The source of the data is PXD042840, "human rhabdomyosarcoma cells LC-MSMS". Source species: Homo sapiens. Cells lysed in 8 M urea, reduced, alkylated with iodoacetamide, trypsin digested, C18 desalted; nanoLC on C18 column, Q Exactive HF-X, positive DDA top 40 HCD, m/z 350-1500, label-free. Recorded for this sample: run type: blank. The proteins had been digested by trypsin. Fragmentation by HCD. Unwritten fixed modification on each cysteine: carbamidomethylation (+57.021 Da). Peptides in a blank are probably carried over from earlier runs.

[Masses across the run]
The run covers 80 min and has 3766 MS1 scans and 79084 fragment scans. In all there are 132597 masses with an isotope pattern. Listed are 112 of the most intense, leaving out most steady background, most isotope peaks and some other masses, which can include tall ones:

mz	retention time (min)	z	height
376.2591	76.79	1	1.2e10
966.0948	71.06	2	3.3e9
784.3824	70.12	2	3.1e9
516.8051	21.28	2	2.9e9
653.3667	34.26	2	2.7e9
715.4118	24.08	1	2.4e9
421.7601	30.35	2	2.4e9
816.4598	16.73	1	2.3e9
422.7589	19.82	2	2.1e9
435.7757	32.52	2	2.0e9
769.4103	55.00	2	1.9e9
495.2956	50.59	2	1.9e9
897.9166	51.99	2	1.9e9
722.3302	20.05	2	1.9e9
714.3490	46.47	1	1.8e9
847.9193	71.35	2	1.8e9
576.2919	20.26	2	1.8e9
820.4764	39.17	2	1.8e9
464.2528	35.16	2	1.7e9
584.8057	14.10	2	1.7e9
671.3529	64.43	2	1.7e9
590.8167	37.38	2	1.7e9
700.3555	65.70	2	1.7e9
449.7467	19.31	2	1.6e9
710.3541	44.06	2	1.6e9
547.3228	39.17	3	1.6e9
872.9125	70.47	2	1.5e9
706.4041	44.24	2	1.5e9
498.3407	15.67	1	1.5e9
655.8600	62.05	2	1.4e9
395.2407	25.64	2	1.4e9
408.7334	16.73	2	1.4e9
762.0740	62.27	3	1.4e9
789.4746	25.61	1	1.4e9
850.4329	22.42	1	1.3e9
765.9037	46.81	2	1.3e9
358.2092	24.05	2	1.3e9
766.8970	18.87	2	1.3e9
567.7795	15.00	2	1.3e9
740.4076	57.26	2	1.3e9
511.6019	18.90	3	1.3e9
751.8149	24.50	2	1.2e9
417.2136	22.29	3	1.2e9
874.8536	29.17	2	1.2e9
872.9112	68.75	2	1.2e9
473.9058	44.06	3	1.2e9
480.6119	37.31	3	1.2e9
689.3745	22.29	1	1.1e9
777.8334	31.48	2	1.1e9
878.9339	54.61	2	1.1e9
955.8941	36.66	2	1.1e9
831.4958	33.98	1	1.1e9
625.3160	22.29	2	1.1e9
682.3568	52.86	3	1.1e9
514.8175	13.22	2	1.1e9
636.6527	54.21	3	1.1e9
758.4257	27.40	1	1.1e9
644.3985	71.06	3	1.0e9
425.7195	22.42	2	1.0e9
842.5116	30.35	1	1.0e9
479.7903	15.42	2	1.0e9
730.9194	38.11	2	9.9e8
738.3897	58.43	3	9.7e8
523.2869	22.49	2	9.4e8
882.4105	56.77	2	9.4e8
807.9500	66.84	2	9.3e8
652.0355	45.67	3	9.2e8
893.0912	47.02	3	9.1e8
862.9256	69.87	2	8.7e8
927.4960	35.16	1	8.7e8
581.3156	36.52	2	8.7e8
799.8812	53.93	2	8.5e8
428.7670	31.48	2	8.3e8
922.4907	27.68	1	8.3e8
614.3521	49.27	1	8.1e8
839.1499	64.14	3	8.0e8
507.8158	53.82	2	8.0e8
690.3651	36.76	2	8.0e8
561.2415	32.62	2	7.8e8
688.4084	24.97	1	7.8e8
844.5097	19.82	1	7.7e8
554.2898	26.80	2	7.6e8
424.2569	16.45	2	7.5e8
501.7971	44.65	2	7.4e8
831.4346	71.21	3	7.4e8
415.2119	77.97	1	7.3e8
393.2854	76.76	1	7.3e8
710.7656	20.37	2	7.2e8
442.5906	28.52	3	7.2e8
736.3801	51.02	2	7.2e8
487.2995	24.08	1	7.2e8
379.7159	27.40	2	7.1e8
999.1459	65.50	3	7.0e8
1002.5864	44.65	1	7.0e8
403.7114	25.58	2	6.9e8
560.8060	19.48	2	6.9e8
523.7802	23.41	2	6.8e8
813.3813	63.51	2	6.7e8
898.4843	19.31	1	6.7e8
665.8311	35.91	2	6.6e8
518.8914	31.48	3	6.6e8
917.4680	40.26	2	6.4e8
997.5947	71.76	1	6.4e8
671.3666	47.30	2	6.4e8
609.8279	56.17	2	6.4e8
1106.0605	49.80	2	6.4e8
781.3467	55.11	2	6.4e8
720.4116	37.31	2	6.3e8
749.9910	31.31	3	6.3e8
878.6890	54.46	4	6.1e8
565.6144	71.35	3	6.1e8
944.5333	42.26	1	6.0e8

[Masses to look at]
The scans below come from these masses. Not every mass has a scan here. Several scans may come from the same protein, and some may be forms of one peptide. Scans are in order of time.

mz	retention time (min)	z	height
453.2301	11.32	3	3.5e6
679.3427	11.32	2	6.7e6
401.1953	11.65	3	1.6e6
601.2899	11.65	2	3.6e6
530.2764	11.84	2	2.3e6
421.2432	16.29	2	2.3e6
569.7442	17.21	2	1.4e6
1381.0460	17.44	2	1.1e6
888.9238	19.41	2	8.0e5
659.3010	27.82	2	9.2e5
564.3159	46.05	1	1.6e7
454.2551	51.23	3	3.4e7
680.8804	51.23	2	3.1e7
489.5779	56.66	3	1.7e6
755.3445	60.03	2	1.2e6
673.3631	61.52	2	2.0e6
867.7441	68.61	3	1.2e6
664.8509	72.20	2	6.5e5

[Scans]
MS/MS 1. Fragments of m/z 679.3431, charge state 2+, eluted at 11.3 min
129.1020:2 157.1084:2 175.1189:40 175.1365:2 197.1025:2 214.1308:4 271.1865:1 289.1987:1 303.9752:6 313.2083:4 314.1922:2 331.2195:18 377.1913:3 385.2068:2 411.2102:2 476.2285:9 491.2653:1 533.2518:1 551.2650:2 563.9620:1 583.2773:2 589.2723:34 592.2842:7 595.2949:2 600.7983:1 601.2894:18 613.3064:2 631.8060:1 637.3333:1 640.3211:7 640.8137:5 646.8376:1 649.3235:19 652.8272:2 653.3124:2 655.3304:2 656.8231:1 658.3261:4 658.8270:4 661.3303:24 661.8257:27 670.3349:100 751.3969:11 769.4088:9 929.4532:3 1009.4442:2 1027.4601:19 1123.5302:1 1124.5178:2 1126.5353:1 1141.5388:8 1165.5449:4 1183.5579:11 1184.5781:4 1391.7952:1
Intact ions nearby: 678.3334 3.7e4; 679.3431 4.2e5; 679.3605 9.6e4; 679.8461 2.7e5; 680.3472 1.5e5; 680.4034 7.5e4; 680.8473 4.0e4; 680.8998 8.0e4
Peaks accounted for:
m/z 175.12: y1
m/z 331.22: y2
m/z 769.41: y6
m/z 385.21: y6++
m/z 214.13: b2
m/z 377.19: b3
m/z 589.27: b5
m/z 1027.46: b9
m/z 1183.56: b10
m/z 592.28: b10++
m/z 157.11: y1-H2O
m/z 313.21: y2-H2O
m/z 314.19: y2-NH3
m/z 751.40: y6-H2O
m/z 1126.54: y9-H2O
m/z 197.10: b2-NH3
m/z 1009.44: b9-H2O
m/z 1165.54: b10-H2O
m/z 583.28: b10-H2O++
m/z 670.33: p-H2O++
Peptide call: GRYPDHSVDRR - 95%

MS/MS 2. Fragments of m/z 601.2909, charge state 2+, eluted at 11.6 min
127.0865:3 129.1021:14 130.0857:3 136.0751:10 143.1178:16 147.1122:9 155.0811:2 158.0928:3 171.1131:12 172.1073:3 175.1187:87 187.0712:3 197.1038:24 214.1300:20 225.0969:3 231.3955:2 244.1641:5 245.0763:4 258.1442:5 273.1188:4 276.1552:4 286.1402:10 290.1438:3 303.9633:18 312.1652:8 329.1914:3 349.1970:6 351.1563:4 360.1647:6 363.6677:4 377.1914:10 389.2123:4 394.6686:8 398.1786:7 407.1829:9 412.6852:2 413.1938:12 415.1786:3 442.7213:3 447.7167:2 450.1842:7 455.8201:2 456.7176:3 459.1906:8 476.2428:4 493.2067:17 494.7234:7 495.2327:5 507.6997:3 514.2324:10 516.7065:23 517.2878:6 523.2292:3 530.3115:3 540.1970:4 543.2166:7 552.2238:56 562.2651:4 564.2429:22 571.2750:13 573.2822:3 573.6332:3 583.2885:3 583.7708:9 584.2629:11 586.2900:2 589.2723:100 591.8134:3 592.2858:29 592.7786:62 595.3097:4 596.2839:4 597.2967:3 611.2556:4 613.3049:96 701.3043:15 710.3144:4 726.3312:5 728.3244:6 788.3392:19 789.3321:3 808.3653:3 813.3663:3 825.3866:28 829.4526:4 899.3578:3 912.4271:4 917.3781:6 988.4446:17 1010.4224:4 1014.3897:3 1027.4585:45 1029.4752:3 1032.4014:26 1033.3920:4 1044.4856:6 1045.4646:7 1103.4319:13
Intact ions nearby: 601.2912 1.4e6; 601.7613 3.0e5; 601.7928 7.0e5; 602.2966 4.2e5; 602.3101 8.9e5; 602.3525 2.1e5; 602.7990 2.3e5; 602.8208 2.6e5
Against scan 1, this peptide measures about 156.10 Da lighter. Recurring here: scan 1's b2, b3, b5, b9 and y1. Moved by the same mass, divided by the ion's charge: that scan's b10++ to 514.23 (b9++ here), y6 to 613.30 (y5 here).
Peaks accounted for:
m/z 175.12: y1
m/z 290.14: y2
m/z 389.21: y3
m/z 476.24: y4
m/z 613.30: y5
m/z 728.32: y6
m/z 825.39: y7
m/z 413.19: y7++
m/z 988.44: y8
m/z 494.72: y8++
m/z 214.13: b2
m/z 377.19: b3
m/z 589.27: b5
m/z 726.33: b6
m/z 363.67: b6++
m/z 813.37: b7
m/z 407.18: b7++
m/z 912.43: b8
m/z 456.72: b8++
m/z 1027.46: b9
m/z 514.23: b9++
m/z 158.09: y1-NH3
m/z 273.12: y2-NH3
m/z 596.28: y5-NH3
m/z 710.31: y6-H2O
m/z 808.37: y7-NH3
m/z 197.10: b2-NH3
m/z 360.16: b3-NH3
m/z 398.18: b7-H2O++
m/z 447.72: b8-H2O++
m/z 1010.42: b9-NH3
m/z 349.20: a3
m/z 592.29: p-H2O++
m/z 592.78: p-NH3++
m/z 225.10: int(HS)
m/z 136.08: immonium Y
Peptide call: GRYPDHSVDR - 99%

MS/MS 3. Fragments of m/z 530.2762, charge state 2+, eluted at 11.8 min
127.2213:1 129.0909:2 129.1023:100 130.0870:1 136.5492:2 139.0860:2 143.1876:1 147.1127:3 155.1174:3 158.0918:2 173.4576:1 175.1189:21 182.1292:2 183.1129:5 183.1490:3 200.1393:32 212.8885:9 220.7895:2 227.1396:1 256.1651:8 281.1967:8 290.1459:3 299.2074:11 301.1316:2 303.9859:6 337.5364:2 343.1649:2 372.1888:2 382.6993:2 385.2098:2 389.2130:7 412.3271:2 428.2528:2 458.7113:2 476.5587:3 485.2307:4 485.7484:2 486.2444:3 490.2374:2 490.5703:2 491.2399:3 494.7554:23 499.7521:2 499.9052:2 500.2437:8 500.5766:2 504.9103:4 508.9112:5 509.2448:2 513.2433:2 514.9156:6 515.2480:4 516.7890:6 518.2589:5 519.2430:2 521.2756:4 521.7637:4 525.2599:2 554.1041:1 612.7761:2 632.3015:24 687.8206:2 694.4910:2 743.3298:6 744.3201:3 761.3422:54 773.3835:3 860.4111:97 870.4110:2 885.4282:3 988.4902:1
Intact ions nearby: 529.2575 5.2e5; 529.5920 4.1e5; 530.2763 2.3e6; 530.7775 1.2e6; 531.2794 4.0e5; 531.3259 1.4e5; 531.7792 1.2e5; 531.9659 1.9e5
Peaks accounted for:
m/z 175.12: y1
m/z 290.15: y2
m/z 389.21: y3
m/z 518.26: y4
m/z 632.30: y5
m/z 761.34: y6
m/z 860.41: y7
m/z 494.76: y8++
m/z 200.14: b2
m/z 299.21: b3
m/z 428.25: b4
m/z 885.43: b8
m/z 158.09: y1-NH3
m/z 372.19: y3-NH3
m/z 500.24: y4-H2O
m/z 743.33: y6-H2O
m/z 744.32: y6-NH3
m/z 485.75: y8-H2O++
m/z 486.24: y8-NH3++
m/z 182.13: b2-H2O
m/z 183.11: b2-NH3
m/z 281.20: b3-H2O
m/z 525.26: b5-NH3
m/z 521.28: p-H2O++
m/z 521.76: p-NH3++
Peptide call: AKVENEVDR - 99%

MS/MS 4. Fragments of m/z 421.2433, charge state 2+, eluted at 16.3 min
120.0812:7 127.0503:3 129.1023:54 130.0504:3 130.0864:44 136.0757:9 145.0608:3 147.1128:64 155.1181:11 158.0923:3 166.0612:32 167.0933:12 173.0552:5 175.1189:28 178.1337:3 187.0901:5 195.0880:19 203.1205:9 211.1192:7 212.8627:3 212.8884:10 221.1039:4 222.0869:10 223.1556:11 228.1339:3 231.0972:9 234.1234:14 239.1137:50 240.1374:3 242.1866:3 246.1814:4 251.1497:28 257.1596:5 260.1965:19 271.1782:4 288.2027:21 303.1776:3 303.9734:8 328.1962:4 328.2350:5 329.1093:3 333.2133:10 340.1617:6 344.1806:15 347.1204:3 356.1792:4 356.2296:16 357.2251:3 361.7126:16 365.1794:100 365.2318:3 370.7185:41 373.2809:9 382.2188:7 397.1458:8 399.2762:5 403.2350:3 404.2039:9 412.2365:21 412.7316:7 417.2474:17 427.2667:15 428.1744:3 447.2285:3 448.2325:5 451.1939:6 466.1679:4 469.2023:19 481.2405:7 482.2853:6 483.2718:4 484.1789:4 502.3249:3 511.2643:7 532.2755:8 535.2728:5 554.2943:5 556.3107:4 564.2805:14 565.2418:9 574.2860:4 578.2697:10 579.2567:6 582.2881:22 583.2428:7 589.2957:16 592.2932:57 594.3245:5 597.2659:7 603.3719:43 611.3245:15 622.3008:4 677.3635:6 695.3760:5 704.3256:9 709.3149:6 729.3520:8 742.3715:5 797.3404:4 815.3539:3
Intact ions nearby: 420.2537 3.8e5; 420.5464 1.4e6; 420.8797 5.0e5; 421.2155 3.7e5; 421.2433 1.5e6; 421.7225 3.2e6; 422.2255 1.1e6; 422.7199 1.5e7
Peaks accounted for:
m/z 147.11: y1
m/z 260.20: y2
m/z 373.28: y3
m/z 370.72: y6++
m/z 469.20: b4
m/z 582.29: b5
m/z 695.38: b6
m/z 129.10: y1-H2O
m/z 130.09: y1-NH3
m/z 242.19: y2-H2O
m/z 361.71: y6-H2O++
m/z 451.19: b4-H2O
m/z 564.28: b5-H2O
m/z 677.36: b6-H2O
m/z 554.29: a5
m/z 412.24: p-H2O++
m/z 412.73: p-NH3++
m/z 481.24: int(TEHI)
Peptide call: TTEHILK - 25%; or QNPELLK - 5%; or other - 70%
Another sequence also explains some of the peaks.

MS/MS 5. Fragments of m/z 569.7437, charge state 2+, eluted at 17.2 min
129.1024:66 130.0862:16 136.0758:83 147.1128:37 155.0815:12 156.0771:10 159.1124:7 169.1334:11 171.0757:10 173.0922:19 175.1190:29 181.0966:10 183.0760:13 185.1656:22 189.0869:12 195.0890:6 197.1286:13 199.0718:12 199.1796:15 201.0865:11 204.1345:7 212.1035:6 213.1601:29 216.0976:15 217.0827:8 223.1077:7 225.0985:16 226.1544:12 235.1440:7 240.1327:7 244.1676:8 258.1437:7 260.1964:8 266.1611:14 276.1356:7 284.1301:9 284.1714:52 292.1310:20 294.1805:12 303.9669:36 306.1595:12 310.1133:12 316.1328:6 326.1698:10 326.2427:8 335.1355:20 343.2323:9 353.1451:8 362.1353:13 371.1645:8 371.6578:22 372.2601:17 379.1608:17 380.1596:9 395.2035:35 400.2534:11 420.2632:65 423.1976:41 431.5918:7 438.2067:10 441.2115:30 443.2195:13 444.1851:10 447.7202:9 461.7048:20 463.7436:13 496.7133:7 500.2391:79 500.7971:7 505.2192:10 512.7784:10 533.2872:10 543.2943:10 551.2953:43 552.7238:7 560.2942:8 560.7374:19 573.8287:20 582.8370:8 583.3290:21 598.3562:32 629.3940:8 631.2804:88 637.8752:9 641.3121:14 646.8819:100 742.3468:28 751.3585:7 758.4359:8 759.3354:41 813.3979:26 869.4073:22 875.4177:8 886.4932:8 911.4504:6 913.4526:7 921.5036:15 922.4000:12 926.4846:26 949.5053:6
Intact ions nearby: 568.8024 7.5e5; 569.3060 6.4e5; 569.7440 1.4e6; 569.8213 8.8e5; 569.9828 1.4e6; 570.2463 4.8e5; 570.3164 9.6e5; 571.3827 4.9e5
Peaks accounted for:
m/z 175.12: y1
m/z 306.16: y2
m/z 443.22: y3
m/z 500.24: y4
m/z 631.28: y5
m/z 759.34: y6
m/z 922.40: y7
m/z 461.70: y7++
m/z 505.22: y8++
m/z 217.08: b2
m/z 371.66: y6-NH3++
m/z 496.71: y8-NH3++
m/z 199.07: b2-H2O
m/z 362.14: b3-H2O
m/z 189.09: a2
m/z 560.74: p-H2O++
m/z 379.16: int(SYQ)
m/z 136.08: immonium Y
Peptide call: ESYQMGHMR - 99%

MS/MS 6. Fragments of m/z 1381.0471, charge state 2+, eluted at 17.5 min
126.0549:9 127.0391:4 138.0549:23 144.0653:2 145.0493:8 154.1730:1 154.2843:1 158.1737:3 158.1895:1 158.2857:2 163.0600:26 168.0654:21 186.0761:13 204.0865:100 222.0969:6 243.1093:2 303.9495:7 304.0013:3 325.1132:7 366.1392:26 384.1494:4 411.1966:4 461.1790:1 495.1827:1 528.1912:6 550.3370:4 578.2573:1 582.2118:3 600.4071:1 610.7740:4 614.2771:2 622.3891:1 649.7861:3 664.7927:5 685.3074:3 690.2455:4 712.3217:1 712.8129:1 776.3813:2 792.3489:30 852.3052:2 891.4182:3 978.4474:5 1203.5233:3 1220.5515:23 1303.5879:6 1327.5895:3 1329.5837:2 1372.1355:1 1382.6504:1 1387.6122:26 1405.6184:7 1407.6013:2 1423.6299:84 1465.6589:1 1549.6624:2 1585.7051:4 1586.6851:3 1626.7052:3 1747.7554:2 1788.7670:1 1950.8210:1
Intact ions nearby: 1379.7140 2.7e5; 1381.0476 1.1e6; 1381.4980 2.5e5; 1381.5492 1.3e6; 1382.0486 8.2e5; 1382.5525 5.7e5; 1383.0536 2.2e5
Peaks accounted for:
m/z 495.18: y3
m/z 582.21: y4
m/z 792.35: y6
m/z 891.42: y7
m/z 978.45: y8
m/z 243.11: b2
m/z 411.20: b4-H2O
m/z 138.05: HexNAc fragment oxonium
m/z 144.07: HexNAc fragment oxonium
m/z 168.07: HexNAc-2H2O oxonium
m/z 186.08: HexNAc-H2O oxonium
m/z 204.09: HexNAc oxonium
m/z 366.14: HexHexNAc oxonium
m/z 528.19: Hex2HexNAc oxonium
m/z 610.77: Y0++
m/z 712.32: Y1++
m/z 1220.55: Y0
m/z 1423.63: Y1
m/z 1626.71: Y2
m/z 1788.77: Y3
m/z 1950.82: Y4
Peptide call: N[+1540.5285]QSVPLSCCR - 90%

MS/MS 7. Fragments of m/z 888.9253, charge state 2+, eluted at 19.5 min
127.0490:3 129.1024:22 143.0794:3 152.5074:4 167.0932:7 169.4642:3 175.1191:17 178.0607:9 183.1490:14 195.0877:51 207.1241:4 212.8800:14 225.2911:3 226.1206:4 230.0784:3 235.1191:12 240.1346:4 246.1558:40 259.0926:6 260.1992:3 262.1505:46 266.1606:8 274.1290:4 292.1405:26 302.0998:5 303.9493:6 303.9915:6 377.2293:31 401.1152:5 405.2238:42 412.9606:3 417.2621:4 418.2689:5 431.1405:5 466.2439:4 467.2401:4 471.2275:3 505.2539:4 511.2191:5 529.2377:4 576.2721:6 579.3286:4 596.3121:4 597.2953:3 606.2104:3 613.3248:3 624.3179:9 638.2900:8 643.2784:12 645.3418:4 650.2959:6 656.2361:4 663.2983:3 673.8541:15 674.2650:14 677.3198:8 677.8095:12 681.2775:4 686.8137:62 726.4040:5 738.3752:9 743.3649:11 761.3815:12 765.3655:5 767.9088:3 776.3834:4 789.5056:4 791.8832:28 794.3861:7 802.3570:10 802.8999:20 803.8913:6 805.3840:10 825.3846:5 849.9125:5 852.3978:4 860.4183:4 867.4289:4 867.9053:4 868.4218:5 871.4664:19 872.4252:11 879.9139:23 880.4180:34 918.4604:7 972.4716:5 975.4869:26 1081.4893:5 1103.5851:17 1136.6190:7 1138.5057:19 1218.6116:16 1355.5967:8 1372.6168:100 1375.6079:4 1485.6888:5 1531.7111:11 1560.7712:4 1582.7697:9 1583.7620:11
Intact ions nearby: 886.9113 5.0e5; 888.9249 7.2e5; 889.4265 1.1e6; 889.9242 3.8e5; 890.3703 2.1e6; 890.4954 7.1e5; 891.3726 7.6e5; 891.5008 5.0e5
Peaks accounted for:
m/z 175.12: y1
m/z 262.15: y2
m/z 765.37: y8
m/z 1081.49: y11
m/z 1138.51: y12
m/z 638.29: y13++
m/z 1372.62: y14
m/z 686.81: y14++
m/z 1485.69: y15
m/z 743.36: y15++
m/z 1582.77: y16
m/z 791.88: y16++
m/z 860.42: y17++
m/z 195.09: b2
m/z 292.14: b3
m/z 405.22: b4
m/z 1355.60: y14-NH3
m/z 677.81: y14-H2O++
m/z 274.13: b3-H2O
m/z 167.09: a2
m/z 377.23: a4
m/z 879.91: p-H2O++
m/z 880.42: p-NH3++
m/z 207.12: int(HP-CO)
m/z 235.12: int(HP)
m/z 1583.76: y16 13C
Peptide call: GHPIPHGGMQGGFGGQSR - 99%

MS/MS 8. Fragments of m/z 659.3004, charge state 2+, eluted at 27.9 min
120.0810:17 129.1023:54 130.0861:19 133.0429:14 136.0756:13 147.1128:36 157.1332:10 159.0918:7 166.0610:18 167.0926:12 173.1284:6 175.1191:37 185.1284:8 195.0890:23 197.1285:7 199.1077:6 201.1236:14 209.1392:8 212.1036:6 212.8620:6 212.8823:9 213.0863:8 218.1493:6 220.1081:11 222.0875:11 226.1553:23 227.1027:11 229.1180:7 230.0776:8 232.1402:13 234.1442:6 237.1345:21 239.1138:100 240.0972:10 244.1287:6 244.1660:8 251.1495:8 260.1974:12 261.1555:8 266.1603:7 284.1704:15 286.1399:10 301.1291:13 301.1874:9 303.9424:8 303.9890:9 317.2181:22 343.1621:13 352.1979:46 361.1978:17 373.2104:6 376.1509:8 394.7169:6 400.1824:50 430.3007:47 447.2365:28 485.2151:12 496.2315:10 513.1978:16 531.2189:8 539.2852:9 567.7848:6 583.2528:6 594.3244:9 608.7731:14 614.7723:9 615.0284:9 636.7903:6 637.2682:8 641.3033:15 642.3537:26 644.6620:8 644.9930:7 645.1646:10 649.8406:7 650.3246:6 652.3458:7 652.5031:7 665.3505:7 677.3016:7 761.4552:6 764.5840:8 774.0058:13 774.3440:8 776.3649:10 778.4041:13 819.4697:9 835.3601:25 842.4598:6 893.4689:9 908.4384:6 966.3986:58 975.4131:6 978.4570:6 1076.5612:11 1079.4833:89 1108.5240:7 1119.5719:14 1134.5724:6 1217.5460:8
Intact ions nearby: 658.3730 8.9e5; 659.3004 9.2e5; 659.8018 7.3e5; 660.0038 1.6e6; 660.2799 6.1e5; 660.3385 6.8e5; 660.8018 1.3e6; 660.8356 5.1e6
Peaks accounted for:
m/z 175.12: y1
m/z 361.20: y2
m/z 835.36: y6
m/z 966.40: y7
m/z 1079.48: y8
m/z 608.77: y9++
m/z 239.11: b2
m/z 352.20: b3
m/z 159.09: immonium W
Peptide call: THLMSEEEWR - 99%

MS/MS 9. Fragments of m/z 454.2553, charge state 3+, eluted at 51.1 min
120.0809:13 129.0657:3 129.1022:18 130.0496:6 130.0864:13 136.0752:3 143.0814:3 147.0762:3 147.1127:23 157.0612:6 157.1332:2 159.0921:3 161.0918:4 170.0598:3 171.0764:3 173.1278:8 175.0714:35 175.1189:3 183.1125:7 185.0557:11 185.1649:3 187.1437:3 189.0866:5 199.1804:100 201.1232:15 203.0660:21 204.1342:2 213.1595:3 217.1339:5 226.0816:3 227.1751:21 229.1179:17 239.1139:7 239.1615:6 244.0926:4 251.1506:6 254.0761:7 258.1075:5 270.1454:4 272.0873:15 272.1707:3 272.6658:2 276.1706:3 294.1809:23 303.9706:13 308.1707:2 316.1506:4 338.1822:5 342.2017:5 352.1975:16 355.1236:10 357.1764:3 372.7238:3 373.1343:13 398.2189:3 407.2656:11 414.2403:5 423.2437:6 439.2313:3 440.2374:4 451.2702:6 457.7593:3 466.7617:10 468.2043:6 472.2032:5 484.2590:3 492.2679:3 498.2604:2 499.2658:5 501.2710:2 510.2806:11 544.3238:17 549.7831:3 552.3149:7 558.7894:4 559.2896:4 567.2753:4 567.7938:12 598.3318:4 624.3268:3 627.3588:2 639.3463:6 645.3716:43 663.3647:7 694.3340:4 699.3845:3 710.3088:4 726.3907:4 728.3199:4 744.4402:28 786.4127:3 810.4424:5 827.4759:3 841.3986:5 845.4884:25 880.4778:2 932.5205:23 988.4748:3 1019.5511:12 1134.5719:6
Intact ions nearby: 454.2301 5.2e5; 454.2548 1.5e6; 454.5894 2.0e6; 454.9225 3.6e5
Peaks accounted for:
m/z 147.11: y1
m/z 294.18: y2
m/z 407.27: y3
m/z 204.13: y3++
m/z 544.32: y4
m/z 272.67: y4++
m/z 645.37: y5
m/z 744.44: y6
m/z 372.72: y6++
m/z 845.49: y7
m/z 423.24: y7++
m/z 932.52: y8
m/z 466.76: y8++
m/z 1019.55: y9
m/z 510.28: y9++
m/z 1134.57: y10
m/z 567.79: y10++
m/z 227.18: b2
m/z 342.20: b3
m/z 129.10: y1-H2O
m/z 130.09: y1-NH3
m/z 276.17: y2-H2O
m/z 627.36: y5-H2O
m/z 827.48: y7-H2O
m/z 414.24: y7-H2O++
m/z 457.76: y8-H2O++
m/z 501.27: y9-H2O++
m/z 558.79: y10-H2O++
m/z 498.26: b5-H2O
m/z 199.18: a2
m/z 147.08: int(SS-CO)
m/z 157.06: int(SS-H2O)
m/z 161.09: int(ST-CO)
m/z 171.08: int(ST-H2O)
m/z 173.13: int(TV-CO)
m/z 175.07: int(SS)
m/z 183.11: int(TV-H2O)
m/z 185.06: int(DS-H2O)
m/z 189.09: int(ST)
m/z 201.12: int(TV)
m/z 203.07: int(DS)
m/z 229.12: int(LD)
m/z 239.11: int(TH)
m/z 251.15: int(HL)
m/z 316.15: int(LDS)
m/z 338.18: int(VTH)
m/z 352.20: int(THL)
m/z 398.22: int(HLF)
m/z 439.23: int(TVTH)
m/z 499.27: int(THLF)
m/z 120.08: immonium F
m/z 559.29: y10-H2O++ 13C
Peptide call: LLDSSTVTHLFK - 99%

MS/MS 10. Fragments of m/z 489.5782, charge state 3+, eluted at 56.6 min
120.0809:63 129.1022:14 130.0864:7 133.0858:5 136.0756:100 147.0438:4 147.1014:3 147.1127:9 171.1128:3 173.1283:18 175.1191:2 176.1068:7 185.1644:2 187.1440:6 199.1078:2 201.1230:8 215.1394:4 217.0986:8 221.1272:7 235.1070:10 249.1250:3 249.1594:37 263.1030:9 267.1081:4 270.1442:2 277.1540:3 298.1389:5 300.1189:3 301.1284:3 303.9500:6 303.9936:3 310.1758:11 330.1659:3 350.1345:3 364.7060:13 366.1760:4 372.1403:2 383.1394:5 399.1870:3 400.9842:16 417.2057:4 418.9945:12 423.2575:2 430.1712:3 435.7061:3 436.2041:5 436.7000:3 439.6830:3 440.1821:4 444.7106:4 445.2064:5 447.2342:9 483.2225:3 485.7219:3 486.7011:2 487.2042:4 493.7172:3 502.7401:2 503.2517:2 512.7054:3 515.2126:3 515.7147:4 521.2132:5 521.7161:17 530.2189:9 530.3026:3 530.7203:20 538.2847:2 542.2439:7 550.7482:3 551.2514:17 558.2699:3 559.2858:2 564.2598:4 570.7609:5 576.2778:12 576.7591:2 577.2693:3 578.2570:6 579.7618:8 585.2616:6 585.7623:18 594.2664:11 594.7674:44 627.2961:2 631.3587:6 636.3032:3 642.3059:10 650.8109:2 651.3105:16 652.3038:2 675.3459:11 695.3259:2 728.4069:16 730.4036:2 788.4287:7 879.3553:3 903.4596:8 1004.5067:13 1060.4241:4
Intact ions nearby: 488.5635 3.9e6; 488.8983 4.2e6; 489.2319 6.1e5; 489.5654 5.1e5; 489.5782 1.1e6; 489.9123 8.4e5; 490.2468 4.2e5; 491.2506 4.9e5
Peaks accounted for:
m/z 147.11: y1
m/z 310.18: y2
m/z 447.23: y3
m/z 576.28: y4
m/z 675.35: y5
m/z 788.43: y6
m/z 903.46: y7
m/z 1004.51: y8
m/z 263.10: b2
m/z 350.13: b3
m/z 129.10: y1-H2O
m/z 130.09: y1-NH3
m/z 558.27: y4-H2O
m/z 445.21: b4-H2O
m/z 235.11: a2
m/z 330.17: int(LTD)
m/z 366.18: int(VEH)
m/z 430.17: int(EHY)
m/z 120.08: immonium F
m/z 136.08: immonium Y
Peptide call: FDSLTDLVEHYK - 99%

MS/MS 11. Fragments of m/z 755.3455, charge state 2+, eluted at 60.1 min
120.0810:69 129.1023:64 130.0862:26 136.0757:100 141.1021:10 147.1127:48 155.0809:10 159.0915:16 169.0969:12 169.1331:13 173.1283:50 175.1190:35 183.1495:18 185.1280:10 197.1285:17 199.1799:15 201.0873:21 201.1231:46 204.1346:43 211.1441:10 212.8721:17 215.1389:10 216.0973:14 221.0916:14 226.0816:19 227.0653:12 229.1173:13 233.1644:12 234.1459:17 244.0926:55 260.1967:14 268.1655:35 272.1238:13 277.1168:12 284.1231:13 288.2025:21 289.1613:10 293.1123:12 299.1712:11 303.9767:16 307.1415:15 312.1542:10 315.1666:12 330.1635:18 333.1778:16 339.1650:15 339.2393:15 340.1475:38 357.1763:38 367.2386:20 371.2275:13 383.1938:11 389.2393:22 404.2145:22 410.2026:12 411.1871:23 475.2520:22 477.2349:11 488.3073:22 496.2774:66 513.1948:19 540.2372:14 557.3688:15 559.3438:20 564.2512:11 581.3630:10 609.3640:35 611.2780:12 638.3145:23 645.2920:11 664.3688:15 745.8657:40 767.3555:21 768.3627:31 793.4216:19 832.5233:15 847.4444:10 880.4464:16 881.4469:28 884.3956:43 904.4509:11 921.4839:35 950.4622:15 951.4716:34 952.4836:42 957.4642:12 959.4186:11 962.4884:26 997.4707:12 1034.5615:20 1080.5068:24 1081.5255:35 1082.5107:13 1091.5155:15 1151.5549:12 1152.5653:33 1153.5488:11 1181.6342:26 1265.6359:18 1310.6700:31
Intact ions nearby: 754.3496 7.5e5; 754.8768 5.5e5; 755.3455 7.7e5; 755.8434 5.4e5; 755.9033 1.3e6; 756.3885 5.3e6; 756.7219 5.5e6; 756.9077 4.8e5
Peaks accounted for:
m/z 147.11: y1
m/z 307.14: y2
m/z 884.40: y7
m/z 997.47: y8
m/z 645.29: y10++
m/z 221.09: b2
m/z 513.19: b4
m/z 959.42: b8
m/z 129.10: y1-H2O
m/z 130.09: y1-NH3
m/z 136.08: immonium Y
Peptide call: YGYEIPVDMLCK + a sodium ion in place of a proton (+21.982 Da) (site open) - 40%; or other - 60%

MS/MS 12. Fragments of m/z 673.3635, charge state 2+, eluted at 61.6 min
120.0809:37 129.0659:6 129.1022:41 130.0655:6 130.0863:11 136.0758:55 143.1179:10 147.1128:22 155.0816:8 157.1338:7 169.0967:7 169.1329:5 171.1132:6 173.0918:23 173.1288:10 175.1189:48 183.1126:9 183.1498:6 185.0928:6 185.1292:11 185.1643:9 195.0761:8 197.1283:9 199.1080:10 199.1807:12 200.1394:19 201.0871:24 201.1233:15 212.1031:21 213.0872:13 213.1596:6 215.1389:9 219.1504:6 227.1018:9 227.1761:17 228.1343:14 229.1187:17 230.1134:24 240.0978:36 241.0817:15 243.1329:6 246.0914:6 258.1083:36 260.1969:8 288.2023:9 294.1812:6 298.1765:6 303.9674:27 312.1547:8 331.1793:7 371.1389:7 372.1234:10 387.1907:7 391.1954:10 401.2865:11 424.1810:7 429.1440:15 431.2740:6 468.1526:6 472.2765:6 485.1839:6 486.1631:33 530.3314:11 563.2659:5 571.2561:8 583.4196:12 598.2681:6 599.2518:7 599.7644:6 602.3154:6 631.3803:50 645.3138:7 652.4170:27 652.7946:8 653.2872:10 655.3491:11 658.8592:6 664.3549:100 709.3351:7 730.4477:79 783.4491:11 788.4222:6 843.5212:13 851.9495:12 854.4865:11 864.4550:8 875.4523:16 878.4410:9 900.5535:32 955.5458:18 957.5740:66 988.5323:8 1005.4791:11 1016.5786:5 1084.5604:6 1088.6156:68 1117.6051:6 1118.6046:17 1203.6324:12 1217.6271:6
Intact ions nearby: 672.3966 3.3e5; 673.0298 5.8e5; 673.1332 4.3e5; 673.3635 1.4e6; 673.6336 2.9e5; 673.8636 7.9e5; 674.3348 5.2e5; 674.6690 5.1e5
Peaks accounted for:
m/z 175.12: y1
m/z 288.20: y2
m/z 401.29: y3
m/z 530.33: y4
m/z 631.38: y5
m/z 730.45: y6
m/z 843.52: y7
m/z 900.55: y8
m/z 957.57: y9
m/z 1088.62: y10
m/z 258.11: b2
m/z 240.10: b2-H2O
m/z 241.08: b2-NH3
m/z 371.14: b3-H2O
m/z 372.12: b3-NH3
m/z 429.14: b4-NH3
m/z 485.18: b5-H2O
m/z 486.16: b5-NH3
m/z 598.27: b6-H2O
m/z 599.25: b6-NH3
m/z 230.11: a2
m/z 664.35: p-H2O++
m/z 143.12: int(GI-CO)
m/z 171.11: int(GI)
m/z 173.13: int(VT-CO)
m/z 183.11: int(VT-H2O)
m/z 185.16: int(IV-CO)
m/z 199.18: int(LI-CO)
m/z 201.12: int(VT)
m/z 213.16: int(IV)
m/z 215.14: int(EL-CO)
m/z 227.18: int(LI)
m/z 228.13: int(GGI)
m/z 243.13: int(EL)
m/z 246.09: int(MGG)
Peptide call: QEMGGIVTELIR - 99%

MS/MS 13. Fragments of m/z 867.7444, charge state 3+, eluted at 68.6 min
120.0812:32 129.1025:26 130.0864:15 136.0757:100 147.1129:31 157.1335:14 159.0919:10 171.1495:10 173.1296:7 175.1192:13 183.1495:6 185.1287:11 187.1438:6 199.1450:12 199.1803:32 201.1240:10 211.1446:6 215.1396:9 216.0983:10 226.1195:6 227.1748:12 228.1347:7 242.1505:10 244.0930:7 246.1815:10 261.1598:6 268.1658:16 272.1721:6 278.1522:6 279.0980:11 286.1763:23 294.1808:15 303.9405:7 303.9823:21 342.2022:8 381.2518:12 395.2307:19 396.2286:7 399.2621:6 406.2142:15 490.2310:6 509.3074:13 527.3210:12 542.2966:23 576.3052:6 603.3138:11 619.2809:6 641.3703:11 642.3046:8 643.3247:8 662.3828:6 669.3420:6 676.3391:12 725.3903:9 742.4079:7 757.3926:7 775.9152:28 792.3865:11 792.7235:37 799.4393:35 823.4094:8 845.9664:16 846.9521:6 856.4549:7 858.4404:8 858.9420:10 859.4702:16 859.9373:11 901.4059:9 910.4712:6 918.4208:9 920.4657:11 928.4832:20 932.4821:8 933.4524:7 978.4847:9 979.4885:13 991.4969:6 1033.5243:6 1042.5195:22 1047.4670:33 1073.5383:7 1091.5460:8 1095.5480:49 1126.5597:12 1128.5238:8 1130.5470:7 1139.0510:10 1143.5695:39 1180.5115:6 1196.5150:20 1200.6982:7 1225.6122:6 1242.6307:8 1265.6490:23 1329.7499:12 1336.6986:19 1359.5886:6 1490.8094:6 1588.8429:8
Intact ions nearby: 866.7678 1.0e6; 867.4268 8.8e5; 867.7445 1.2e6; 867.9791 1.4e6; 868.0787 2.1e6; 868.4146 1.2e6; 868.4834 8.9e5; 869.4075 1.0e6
Peaks accounted for:
m/z 147.11: y1
m/z 294.18: y2
m/z 395.23: y3
m/z 542.30: y4
m/z 641.37: y5
m/z 742.41: y6
m/z 799.44: y7
m/z 928.48: y8
m/z 1042.52: y9
m/z 1143.57: y10
m/z 1242.63: y11
m/z 227.17: b2
m/z 342.20: b3
m/z 603.31: b5
m/z 918.42: b8
m/z 1196.52: b10
m/z 1359.59: b11
m/z 129.10: y1-H2O
m/z 130.09: y1-NH3
m/z 725.39: y6-NH3
m/z 910.47: y8-H2O
m/z 1126.56: y10-NH3
m/z 1225.61: y11-NH3
m/z 901.41: b8-NH3
m/z 199.18: a2
m/z 490.23: int(IDNF)
m/z 120.08: immonium F
m/z 136.08: immonium Y
Peptide call: LIDNFEGEYDYVTNEGTVFTFK - 99%

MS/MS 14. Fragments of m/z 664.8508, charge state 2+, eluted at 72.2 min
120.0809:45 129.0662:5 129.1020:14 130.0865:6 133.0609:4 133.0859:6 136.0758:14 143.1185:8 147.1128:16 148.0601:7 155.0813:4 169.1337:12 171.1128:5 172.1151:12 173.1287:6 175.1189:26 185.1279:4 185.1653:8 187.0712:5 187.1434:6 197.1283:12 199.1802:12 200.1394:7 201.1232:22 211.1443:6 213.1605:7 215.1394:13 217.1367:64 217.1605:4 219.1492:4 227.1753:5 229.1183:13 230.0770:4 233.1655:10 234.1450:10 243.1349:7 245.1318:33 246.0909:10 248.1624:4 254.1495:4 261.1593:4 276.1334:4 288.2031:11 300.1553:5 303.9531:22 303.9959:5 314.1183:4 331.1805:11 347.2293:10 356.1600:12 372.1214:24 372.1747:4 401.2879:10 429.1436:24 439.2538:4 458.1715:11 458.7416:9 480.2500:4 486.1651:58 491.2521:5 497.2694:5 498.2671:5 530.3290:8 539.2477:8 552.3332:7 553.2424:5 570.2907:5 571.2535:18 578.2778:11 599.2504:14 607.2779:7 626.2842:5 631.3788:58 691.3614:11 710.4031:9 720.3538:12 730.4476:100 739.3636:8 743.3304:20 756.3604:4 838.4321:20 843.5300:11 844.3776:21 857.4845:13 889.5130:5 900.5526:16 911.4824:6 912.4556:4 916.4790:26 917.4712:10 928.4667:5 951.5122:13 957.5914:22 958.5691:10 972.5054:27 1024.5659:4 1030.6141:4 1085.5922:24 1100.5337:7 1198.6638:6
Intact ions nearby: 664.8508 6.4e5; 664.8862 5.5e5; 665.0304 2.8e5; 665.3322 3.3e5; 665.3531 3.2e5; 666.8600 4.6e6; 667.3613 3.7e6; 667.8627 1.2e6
Against scan 12, this peptide measures about 17.03 Da lighter. The peaks in common include that scan's y1, y2, y3, y4, y5, y6, y7 and y8.
Peaks accounted for:
m/z 175.12: y1
m/z 288.20: y2
m/z 401.29: y3
m/z 530.33: y4
m/z 631.38: y5
m/z 730.45: y6
m/z 843.53: y7
m/z 900.55: y8
m/z 372.12: b3
m/z 429.14: b4
m/z 486.17: b5
m/z 599.25: b6
m/z 458.17: a5
m/z 571.25: a6
m/z 246.09: int(MGG)
Peptide call: [-17.0265]-QEMGGIVTELIR - 99%

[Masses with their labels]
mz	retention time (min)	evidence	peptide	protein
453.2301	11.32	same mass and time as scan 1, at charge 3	GRYPDHSVDRR	SAFB
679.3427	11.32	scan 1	GRYPDHSVDRR	SAFB
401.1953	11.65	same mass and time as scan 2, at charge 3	GRYPDHSVDR	SAFB
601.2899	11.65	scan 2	GRYPDHSVDR	SAFB
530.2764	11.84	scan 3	AKVENEVDR	TSPAN3
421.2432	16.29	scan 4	TTEHILK (only a guess)	-
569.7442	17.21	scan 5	ESYQMGHMR	ADAM10
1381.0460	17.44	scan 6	N[+1540.5285]QSVPLSCCR	TSPAN3
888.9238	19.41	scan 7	GHPIPHGGMQGGFGGQSR	SAFB
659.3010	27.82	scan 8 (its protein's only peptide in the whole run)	THLMSEEEWR	CKS2 (rests on one peptide)
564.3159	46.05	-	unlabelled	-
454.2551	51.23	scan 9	LLDSSTVTHLFK	PSMA6
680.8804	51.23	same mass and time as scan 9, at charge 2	LLDSSTVTHLFK	PSMA6
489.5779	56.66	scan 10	FDSLTDLVEHYK	PTPN11
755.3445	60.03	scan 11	YGYEIPVDMLCK with a sodium ion in place of a proton (+21.982 Da) (unlocalised) (only a guess)	PSMA6, if the peptide is right
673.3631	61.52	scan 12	QEMGGIVTELIR	CD82
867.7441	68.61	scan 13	LIDNFEGEYDYVTNEGTVFTFK	PREP
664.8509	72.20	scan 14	[-17.0265]-QEMGGIVTELIR	CD82

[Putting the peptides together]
- Scans 1, 2 and 7: 3 peptides of Scaffold attachment factor B1 (SAFB, Q15424). These scans cover residues 755-765 and 885-902 of its 915 residues.
- Scans 3 and 6: 2 peptides of Tetraspanin-3 (TSPAN3, O60637). These scans cover residues 109-117 and 167-176 of its 253 residues.